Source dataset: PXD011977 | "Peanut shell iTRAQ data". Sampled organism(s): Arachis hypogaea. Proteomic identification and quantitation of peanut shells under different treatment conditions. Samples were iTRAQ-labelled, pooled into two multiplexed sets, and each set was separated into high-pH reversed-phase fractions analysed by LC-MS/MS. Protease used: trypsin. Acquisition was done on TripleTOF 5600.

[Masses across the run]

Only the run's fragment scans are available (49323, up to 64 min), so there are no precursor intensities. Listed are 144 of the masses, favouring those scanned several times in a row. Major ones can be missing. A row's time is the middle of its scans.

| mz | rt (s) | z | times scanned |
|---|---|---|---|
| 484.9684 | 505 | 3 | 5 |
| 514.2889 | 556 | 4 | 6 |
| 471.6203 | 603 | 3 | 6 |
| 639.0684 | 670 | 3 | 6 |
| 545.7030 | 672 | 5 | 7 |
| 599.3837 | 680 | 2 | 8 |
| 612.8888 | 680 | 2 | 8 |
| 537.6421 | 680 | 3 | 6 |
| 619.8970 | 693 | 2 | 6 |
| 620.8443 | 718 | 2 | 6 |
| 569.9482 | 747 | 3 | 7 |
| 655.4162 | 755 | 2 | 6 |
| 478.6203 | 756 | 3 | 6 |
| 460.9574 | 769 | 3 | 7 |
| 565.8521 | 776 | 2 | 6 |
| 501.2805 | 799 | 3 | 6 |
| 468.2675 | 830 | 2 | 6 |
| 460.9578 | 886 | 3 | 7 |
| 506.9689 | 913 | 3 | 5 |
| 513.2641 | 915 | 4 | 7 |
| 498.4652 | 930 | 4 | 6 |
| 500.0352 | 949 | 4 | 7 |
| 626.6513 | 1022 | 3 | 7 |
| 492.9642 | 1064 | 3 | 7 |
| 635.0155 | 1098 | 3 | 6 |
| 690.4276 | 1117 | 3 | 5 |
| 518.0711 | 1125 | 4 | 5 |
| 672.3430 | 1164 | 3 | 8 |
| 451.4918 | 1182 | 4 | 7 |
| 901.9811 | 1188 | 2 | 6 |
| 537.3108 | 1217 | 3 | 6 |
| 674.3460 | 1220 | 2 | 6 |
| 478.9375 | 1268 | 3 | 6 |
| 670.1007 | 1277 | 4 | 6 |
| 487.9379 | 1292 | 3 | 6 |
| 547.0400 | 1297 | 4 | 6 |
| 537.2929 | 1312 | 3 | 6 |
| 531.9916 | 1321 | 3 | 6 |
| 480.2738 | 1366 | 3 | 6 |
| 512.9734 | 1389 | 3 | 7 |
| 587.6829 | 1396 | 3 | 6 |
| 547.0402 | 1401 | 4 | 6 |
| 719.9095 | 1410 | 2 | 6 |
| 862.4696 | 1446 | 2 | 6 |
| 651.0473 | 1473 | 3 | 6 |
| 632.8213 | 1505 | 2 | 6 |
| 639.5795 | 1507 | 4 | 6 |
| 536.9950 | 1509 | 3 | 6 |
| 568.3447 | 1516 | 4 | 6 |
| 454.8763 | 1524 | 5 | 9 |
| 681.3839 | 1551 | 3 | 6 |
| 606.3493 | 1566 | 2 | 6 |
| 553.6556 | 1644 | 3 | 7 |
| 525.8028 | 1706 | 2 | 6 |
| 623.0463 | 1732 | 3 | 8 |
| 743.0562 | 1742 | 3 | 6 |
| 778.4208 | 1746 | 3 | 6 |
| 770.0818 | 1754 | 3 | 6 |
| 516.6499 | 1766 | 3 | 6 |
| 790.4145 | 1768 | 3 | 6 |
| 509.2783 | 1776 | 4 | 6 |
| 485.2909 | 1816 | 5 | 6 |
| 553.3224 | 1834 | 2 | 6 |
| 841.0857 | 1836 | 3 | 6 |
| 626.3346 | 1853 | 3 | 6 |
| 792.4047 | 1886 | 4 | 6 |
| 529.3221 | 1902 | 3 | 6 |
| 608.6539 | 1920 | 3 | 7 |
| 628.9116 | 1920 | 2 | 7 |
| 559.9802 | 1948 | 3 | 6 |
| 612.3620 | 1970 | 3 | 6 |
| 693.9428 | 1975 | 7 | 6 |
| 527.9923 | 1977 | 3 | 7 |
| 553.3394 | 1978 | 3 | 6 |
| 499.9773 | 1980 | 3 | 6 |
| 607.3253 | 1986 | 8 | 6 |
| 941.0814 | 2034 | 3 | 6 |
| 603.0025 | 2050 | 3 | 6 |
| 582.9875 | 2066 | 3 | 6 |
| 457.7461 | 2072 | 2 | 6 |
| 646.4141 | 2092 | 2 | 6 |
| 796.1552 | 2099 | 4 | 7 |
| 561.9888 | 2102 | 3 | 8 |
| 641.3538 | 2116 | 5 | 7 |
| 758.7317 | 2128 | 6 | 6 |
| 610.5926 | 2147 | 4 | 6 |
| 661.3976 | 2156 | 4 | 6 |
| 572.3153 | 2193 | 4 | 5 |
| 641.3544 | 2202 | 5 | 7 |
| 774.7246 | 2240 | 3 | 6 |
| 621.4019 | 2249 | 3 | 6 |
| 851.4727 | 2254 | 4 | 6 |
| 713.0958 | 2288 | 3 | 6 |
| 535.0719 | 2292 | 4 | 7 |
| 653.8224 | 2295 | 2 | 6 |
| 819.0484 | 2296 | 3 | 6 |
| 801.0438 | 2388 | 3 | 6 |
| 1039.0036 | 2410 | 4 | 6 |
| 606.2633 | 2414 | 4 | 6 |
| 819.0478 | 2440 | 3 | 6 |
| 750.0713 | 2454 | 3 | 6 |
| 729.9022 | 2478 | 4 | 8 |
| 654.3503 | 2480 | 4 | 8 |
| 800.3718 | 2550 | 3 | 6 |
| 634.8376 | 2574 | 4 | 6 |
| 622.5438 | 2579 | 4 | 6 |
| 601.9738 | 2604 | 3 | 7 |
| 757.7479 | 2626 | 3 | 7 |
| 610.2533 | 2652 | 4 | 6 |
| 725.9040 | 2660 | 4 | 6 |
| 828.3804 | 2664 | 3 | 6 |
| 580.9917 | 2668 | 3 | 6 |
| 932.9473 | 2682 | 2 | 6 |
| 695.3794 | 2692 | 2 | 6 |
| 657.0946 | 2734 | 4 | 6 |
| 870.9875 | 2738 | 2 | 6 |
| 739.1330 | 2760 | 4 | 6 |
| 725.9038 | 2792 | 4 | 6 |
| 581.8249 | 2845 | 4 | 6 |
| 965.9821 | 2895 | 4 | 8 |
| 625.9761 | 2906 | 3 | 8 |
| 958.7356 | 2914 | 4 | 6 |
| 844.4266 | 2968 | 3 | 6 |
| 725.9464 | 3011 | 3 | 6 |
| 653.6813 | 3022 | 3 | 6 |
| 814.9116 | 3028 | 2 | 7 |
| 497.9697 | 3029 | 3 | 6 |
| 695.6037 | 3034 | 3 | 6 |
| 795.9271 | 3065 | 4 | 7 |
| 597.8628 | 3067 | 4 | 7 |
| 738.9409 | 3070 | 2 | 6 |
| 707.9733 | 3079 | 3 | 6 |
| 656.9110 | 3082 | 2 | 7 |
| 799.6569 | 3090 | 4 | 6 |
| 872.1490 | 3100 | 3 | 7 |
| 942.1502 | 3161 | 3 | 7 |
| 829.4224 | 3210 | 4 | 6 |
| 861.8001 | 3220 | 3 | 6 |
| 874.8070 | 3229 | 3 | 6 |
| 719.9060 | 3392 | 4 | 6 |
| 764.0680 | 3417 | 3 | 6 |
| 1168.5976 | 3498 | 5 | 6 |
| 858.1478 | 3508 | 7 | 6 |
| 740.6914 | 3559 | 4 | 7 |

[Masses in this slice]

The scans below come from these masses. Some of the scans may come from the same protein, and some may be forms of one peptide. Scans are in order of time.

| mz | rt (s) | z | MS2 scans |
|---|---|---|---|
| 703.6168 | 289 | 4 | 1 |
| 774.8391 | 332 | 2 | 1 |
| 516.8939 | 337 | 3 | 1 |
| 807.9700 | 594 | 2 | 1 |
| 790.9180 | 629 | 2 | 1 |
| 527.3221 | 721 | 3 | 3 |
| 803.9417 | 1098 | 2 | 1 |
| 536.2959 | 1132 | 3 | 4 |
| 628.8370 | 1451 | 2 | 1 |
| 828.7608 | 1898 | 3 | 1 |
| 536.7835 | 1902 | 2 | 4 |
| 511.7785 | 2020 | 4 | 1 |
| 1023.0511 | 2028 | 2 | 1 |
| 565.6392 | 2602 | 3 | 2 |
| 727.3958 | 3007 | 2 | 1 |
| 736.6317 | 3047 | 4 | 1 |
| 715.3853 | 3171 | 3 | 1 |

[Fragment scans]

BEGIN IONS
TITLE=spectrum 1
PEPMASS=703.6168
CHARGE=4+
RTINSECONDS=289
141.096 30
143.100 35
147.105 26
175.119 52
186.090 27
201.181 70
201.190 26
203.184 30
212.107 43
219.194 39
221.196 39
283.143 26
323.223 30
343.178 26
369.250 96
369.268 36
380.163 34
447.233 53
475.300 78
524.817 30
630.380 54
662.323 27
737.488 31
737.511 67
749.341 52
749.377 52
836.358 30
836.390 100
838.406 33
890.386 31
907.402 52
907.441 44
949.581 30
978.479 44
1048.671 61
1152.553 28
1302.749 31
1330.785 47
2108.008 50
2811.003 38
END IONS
Leading candidate: [+304.2054]-K[+304.2054]PDVPNANSQSSAASSSQSNAR
Probability correct: 99%
From: Ubiquitin fusion degradation protein (Ahy_B03g062462, A0A444ZU76)
Peak labels: y(8) 836.390; b(3)^2+ 475.300; b(1) 737.511; b(4) 1048.671; b(6)^2+ 630.380; y(4) 447.233; y(1) 175.119; y(7) 749.341; b(7) 1330.785; y(10) 978.479; y(9) 907.441; y(9)-NH3 890.386; b(3) 949.581; y(6) 662.323; y(3)-NH3 343.178

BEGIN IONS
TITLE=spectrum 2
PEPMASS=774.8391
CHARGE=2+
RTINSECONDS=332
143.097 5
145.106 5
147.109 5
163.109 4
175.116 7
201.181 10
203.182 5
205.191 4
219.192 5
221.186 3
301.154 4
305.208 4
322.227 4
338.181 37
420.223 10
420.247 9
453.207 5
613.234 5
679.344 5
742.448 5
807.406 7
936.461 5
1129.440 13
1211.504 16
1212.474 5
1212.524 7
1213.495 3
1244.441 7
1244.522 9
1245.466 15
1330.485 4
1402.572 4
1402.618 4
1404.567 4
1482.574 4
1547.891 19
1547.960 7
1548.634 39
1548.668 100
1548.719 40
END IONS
Leading candidate: [+304.2054]-DC[+57.0215]VQEC[+57.0215]DYR
Probability correct: 99%
From: Beta-galactosidase (Ahy_B08g089198, A0A444XXM2)
Peak labels: precursor 1548.668; y(2) 338.181; b(7) 1211.504; y(8) 1129.440; b(1) 420.247; b(4) 807.406; y(1) 175.116; y(4) 613.234; y(3) 453.207; b(3) 679.344

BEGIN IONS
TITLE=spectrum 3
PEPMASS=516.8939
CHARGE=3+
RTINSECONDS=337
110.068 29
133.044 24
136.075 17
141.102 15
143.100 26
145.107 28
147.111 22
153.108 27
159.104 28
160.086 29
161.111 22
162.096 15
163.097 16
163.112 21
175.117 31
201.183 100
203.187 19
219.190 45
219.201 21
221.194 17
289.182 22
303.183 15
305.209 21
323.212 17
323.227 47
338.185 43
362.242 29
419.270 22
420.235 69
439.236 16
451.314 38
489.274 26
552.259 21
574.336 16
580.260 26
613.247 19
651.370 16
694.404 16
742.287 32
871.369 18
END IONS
The same neutral mass as scan 2, in a different charge state and at about the same time. Shared peaks include scan 2's y(1), y(2) and y(4).
Leading candidate: [+304.2054]-DC[+57.0215]VQEC[+57.0215]DYR
Probability correct: 99%
From: Beta-galactosidase (Ahy_B08g089198, A0A444XXM2)
Peak labels: b(1) 420.235; y(2) 338.185; y(5) 742.287; y(1) 175.117; b(2) 580.260; immonium C(cam) 133.044; y(4) 613.247; immonium Y 136.075

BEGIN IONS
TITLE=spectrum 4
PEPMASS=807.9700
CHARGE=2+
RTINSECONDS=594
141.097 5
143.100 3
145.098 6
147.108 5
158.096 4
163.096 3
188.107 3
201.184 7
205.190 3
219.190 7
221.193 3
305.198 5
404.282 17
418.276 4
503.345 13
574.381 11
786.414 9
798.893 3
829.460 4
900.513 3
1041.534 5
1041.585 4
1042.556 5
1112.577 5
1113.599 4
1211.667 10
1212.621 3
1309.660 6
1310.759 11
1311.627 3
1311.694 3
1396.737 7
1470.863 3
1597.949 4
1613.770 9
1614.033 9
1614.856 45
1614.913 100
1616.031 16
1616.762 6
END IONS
Leading candidate: [+304.2054]-VVAPDNYTK[+304.2054]
Probability correct: 99%
From: peptidylprolyl isomerase (Ahy_B02g057901, A0A445AD11)
Peak labels: precursor 1614.913; b(1) 404.282; b(2) 503.345; b(3) 574.381; y(8) 1211.667; y(7) 1112.577; y(6) 1041.534; y(4) 829.460; b(6) 900.513

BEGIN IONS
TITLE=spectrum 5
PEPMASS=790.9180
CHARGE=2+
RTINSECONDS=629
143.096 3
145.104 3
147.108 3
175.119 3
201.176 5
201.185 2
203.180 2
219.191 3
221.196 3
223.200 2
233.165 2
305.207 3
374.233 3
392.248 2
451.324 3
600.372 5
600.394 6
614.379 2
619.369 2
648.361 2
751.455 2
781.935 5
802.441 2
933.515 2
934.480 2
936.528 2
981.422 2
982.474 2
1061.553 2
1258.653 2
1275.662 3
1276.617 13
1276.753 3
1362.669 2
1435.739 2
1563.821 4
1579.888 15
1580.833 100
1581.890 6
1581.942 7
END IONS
Leading candidate: [+304.2054]-SQQMSDQALIR
Probability correct: 90%
From: Uncharacterized protein (Ahy_B06g081403, A0A444YKW3)
Peak labels: precursor 1580.833; b(9)-NH3 1276.617; y(5) 600.372; y(1) 175.119; b(1) 392.248; b(3) 648.361; y(9) 1061.553; y(7) 802.441

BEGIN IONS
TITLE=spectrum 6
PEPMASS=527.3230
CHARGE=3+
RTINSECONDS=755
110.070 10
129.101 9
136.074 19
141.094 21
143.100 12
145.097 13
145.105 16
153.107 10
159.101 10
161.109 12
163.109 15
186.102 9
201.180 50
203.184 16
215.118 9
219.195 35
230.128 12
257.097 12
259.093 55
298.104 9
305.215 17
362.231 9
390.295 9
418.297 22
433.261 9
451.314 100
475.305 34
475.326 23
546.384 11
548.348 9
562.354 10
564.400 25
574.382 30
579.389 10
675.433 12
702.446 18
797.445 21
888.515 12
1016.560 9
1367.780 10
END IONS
Leading candidate: [+304.2054]-IGVQGEQLK[+304.2054]
Probability correct: 99%
From: Beta-galactosidase (Ahy_B08g089198, A0A444XXM2)
Peak labels: y(1) 451.314; b(3) 574.382; y(2) 564.400; b(2) 475.326; b(1) 418.297; b(4) 702.446; intact tag 305.215; y(3)-NH3 675.433; b(6) 888.515; a(3) 546.384; b(7) 1016.560; a(1) 390.295

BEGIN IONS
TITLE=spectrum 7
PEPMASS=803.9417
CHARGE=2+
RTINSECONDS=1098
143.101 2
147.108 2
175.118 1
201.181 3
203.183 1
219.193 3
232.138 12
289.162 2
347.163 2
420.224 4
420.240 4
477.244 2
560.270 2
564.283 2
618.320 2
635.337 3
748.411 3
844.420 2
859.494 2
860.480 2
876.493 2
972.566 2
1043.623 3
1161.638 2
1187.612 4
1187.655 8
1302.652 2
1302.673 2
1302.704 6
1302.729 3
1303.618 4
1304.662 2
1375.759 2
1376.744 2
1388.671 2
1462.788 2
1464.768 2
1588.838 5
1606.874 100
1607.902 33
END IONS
Leading candidate: [+304.2054]-DGSALQLTAVDGR
Probability correct: 99%
From: Uncharacterized protein (Ahy_B06g079784, A0A444YG83)
Peak labels: precursor 1606.874; y(2) 232.138; y(12) 1187.655; b(1) 420.240; b(4) 635.337; b(5) 748.411; y(6) 618.320; b(11) 1375.759; b(3) 564.283; b(9) 1161.638; y(3) 347.163; y(9) 972.566; y(1) 175.118

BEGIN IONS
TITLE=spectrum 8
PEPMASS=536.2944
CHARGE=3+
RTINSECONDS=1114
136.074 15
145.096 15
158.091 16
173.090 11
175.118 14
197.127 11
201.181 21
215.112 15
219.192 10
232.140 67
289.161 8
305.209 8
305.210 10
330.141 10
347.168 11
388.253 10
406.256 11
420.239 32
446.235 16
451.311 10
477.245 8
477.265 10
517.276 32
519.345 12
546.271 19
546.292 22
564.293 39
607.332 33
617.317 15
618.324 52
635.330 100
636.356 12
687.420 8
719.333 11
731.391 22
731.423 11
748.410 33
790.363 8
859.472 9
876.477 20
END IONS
The same neutral mass as scan 7, at another charge and at about the same time. Shared peaks include scan 7's b(1), b(3), b(4), b(5), y(1), y(2), y(3) and y(6).
Leading candidate: [+304.2054]-DGSALQLTAVDGR
Probability correct: 99%
From: Uncharacterized protein (Ahy_B06g079784, A0A444YG83)
Peak labels: b(4) 635.330; y(2) 232.140; y(6) 618.324; b(3) 564.293; b(5) 748.410; a(4) 607.332; y(5) 517.276; b(1) 420.239; y(7) 731.391; b(3)-H2O 546.292; b(6) 876.477; y(4) 446.235; y(1)-NH3 158.091; b(4)-H2O 617.317; y(2)-NH3 215.112; int TA-CO 145.096; y(1) 175.118; int TA 173.090; y(3) 347.168; b(2) 477.265; intact tag 305.210; y(3)-NH3 330.141; y(8) 859.472

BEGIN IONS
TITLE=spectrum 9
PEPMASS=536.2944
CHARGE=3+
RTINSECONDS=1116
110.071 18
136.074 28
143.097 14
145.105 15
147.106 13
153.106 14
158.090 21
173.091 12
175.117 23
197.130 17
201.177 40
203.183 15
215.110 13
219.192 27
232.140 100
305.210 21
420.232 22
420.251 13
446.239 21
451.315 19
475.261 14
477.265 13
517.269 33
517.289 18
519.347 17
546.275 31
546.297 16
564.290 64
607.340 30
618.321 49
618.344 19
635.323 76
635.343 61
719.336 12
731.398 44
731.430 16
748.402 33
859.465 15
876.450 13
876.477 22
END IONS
The same precursor as scan 8 and at about the same time. The peaks in common include scan 8's b(6), y(1), y(2), y(4), y(5), y(6), y(7) and y(8).
Leading candidate: [+304.2054]-DGSALQLTAVDGR
Probability correct: 99%
From: Uncharacterized protein (Ahy_B06g079784, A0A444YG83)
Peak labels: y(2) 232.140; b(4) 635.323; b(3) 564.290; y(6) 618.321; y(7) 731.398; y(5) 517.269; b(5) 748.402; b(3)-H2O 546.275; y(1) 175.117; b(1) 420.232; b(6) 876.477; y(1)-NH3 158.090; y(4) 446.239; intact tag 305.210; y(8) 859.465; y(2)-NH3 215.110; b(2) 477.265; int TA 173.091

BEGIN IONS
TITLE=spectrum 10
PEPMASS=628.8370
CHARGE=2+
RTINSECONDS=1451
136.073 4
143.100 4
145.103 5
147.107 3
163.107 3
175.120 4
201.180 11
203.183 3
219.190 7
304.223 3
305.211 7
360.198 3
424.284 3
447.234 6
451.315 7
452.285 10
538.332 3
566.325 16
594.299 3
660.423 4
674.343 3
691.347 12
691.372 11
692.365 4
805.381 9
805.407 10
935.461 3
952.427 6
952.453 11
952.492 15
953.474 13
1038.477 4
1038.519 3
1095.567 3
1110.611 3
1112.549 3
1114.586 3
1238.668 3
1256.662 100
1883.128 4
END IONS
Leading candidate: [+304.2054]-FNPFSGAGR
Probability correct: 99%
From: Ubiquitin fusion degradation protein (Ahy_B03g062462, A0A444ZU76)
Peak labels: b(2) 566.325; y(7) 691.347; b(1) 452.285; y(8) 805.407; y(5) 447.234; y(1) 175.120; a(1) 424.284; y(6) 594.299; y(4) 360.198; a(2) 538.332

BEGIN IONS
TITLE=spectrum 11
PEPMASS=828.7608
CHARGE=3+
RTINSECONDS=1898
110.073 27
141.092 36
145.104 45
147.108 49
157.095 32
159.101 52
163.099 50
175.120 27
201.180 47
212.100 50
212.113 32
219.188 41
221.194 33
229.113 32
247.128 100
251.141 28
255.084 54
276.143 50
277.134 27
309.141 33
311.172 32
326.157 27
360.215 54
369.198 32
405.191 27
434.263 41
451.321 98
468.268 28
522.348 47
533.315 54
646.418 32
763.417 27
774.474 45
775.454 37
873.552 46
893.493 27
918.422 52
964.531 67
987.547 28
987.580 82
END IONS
Leading candidate: FQEVPETGVTFADVAGADQAK[+304.2054]
Probability correct: 60%
Not ruled out: another sequence or form (40%)
From: Uncharacterized protein (Ahy_B06g079784, A0A444YG83), if the peptide is right
Peak labels: y(1) 451.321; y(7) 964.531; y(2) 522.348; y(6) 893.493

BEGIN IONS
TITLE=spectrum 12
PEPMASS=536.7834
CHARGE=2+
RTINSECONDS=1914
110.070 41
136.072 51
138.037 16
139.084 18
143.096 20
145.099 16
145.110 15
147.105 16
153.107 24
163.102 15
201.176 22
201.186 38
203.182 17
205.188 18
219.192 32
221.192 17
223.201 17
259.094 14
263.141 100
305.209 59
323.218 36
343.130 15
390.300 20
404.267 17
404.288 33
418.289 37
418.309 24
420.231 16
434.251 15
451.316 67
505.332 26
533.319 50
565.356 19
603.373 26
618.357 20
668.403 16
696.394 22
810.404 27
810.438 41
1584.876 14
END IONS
Leading candidate: no reliable match

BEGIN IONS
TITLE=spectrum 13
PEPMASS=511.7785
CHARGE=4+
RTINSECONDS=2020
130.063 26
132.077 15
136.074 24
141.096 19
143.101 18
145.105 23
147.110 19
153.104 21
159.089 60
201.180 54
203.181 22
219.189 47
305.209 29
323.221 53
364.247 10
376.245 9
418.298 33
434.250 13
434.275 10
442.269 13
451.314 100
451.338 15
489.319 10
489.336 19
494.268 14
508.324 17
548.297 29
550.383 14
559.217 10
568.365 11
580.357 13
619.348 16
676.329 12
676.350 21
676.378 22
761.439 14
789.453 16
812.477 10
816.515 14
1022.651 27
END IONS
Leading candidate: [+304.2054]-ENAGIWGEADFVK[+304.2054]
Probability correct: 99%
From: Beta-galactosidase (Ahy_B08g089198, A0A444XXM2)
Peak labels: y(1) 451.314; immonium W 159.089; b(2) 548.297; intact tag 305.209; b(4) 676.350; b(5) 789.453; y(2) 550.383; a(5) 761.439; y(5)^2+ 442.269; b(1) 434.250; y(4) 812.477

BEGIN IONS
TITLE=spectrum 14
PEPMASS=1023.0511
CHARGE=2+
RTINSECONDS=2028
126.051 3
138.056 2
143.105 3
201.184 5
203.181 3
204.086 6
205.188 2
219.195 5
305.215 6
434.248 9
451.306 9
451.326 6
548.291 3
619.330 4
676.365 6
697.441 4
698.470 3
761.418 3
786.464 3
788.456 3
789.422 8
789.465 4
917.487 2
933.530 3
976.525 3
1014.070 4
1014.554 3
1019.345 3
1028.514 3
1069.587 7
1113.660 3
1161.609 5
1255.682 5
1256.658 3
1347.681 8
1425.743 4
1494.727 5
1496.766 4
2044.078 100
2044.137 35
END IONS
Leading candidate: [+304.2054]-ENAGIWGEADFVK[+304.2054] isolated at M+1
Probability correct: 99%
From: Beta-galactosidase (Ahy_B08g089198, A0A444XXM2)
Peak labels: b(1) 434.248; y(7) 1069.587; y(1) 451.326; b(4) 676.365; intact tag 305.215; y(8) 1255.682; b(11) 1494.727; b(3) 619.330; y(10) 1425.743; b(2) 548.291

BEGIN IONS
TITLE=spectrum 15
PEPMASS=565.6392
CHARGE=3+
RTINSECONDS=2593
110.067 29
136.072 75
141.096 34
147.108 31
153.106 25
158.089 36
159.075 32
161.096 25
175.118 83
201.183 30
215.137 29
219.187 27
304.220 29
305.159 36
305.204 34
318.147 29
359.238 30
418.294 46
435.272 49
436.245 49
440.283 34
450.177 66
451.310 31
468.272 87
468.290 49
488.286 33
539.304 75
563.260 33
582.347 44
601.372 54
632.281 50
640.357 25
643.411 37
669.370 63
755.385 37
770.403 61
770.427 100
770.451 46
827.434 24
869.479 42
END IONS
Leading candidate: [+304.2054]-SFTFGSYIEALR
Probability correct: 99%
From: Uncharacterized protein (Ahy_A02g006216, A0A445E990)
Peak labels: y(1) 175.118; b(2) 539.304; immonium Y 136.072; y(5) 601.372; y(1)-NH3 158.089; y(4) 488.286; y(3) 359.238; b(3) 640.357

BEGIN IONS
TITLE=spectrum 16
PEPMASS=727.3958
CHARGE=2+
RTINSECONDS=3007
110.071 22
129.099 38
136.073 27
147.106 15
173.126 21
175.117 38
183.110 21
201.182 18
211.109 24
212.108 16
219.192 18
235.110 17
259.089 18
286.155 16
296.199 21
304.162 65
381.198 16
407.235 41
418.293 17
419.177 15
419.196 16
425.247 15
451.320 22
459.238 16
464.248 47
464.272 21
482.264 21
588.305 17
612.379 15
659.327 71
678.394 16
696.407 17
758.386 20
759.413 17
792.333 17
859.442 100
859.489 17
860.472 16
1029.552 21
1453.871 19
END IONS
Leading candidate: no reliable match

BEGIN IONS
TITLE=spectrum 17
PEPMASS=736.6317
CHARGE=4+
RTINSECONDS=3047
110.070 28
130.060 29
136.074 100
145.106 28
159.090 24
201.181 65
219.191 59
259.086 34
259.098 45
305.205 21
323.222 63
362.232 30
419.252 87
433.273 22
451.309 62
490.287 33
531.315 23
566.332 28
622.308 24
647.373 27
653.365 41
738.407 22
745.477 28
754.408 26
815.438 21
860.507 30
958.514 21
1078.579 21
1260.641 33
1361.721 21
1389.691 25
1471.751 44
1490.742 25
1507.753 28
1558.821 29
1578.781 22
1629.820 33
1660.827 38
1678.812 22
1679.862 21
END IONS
Leading candidate: [+304.2054]-GAGYTFGQDIAAQFNHTN[+0.9840]GLSLISR
Probability correct: 40%
Not ruled out: [+304.2054]-GAGYTFGQDIAAQFNHTNGLSLISR isolated at M+1 (20%); [+304.2054]-GAGYTFGQDIAAQFN[+0.9840]HTNGLSLISR (15%); another sequence or form (25%)
From: protein-serine/threonine phosphatase (Ahy_B03g062670, A0A444ZV74), if the peptide is right
Peak labels, taking the likeliest candidate: immonium Y 136.074; b(4) 653.365; y(15) 1629.820; b(3) 490.287; b(1) 362.232; y(14) 1558.821; immonium H 110.070; b(5) 754.408; b(2) 433.273

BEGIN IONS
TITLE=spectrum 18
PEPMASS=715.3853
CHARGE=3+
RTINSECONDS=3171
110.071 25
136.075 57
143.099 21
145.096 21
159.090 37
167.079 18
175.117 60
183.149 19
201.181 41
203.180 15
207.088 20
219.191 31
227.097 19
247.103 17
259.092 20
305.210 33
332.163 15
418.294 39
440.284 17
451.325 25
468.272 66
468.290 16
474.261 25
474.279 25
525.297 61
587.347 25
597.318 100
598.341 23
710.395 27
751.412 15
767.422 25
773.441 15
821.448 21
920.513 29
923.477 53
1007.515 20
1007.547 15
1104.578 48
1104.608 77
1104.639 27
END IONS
Leading candidate: [+304.2054]-YELGSSVPSFWIGIER
Probability correct: 99%
From: Protein SIEVE ELEMENT OCCLUSION B (Ahy_B09g097958, A0A444XQ91)
Peak labels: b(2) 597.318; b(1) 468.272; y(1) 175.117; immonium Y 136.075; b(6)-H2O 923.477; y(9) 1104.578; immonium W 159.090; intact tag 305.210; y(7) 920.513; b(3) 710.395; y(5) 587.347; b(4) 767.422; y(4) 474.261; a(1) 440.284; y(6) 773.441; y(8) 1007.547

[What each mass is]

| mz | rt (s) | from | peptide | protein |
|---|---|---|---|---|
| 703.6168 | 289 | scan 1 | [+304.2054]-K[+304.2054]PDVPNANSQSSAASSSQSNAR | Ubiquitin fusion degradation protein (A0A444ZU76) |
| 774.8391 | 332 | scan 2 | [+304.2054]-DC[+57.0215]VQEC[+57.0215]DYR | Beta-galactosidase (A0A444XXM2) |
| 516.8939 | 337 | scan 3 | [+304.2054]-DC[+57.0215]VQEC[+57.0215]DYR | Beta-galactosidase (A0A444XXM2) |
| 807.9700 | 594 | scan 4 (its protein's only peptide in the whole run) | [+304.2054]-VVAPDNYTK[+304.2054] | peptidylprolyl isomerase (A0A445AD11) (rests on one peptide) |
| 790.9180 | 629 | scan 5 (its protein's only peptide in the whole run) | [+304.2054]-SQQMSDQALIR | Uncharacterized protein (A0A444YKW3) (rests on one peptide) |
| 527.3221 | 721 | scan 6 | [+304.2054]-IGVQGEQLK[+304.2054] | Beta-galactosidase (A0A444XXM2) |
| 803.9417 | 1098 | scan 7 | [+304.2054]-DGSALQLTAVDGR | Uncharacterized protein (A0A444YG83) |
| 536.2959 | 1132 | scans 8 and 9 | [+304.2054]-DGSALQLTAVDGR | Uncharacterized protein (A0A444YG83) |
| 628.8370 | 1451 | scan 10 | [+304.2054]-FNPFSGAGR | Ubiquitin fusion degradation protein (A0A444ZU76) |
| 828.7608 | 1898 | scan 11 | FQEVPETGVTFADVAGADQAK[+304.2054] (uncertain) | Uncharacterized protein (A0A444YG83), if the peptide is right |
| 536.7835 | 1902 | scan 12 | no label | - |
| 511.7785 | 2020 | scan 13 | [+304.2054]-ENAGIWGEADFVK[+304.2054] | Beta-galactosidase (A0A444XXM2) |
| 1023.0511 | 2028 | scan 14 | [+304.2054]-ENAGIWGEADFVK[+304.2054] isolated at M+1 | Beta-galactosidase (A0A444XXM2) |
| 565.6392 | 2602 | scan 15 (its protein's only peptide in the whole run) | [+304.2054]-SFTFGSYIEALR | Uncharacterized protein (A0A445E990) (rests on one peptide) |
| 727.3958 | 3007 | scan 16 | no label | - |
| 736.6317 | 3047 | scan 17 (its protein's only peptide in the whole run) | [+304.2054]-GAGYTFGQDIAAQFNHTN[+0.9840]GLSLISR (only a guess) | protein-serine/threonine phosphatase (A0A444ZV74), if the peptide is right (rests on one peptide) |
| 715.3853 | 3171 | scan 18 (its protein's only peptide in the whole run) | [+304.2054]-YELGSSVPSFWIGIER | Protein SIEVE ELEMENT OCCLUSION B (A0A444XQ91) (rests on one peptide) |

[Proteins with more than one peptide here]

- Scans 1 and 10: 2 peptides of Ubiquitin fusion degradation protein (Ahy_B03g062462, A0A444ZU76). These scans cover residues 244-252 and 275-296 of its 345 residues.
- Scans 2, 3, 6, 13 and 14: 3 peptides of Beta-galactosidase (Ahy_B08g089198, A0A444XXM2). These scans cover residues 443-455, 587-595 and 668-676 of its 841 residues.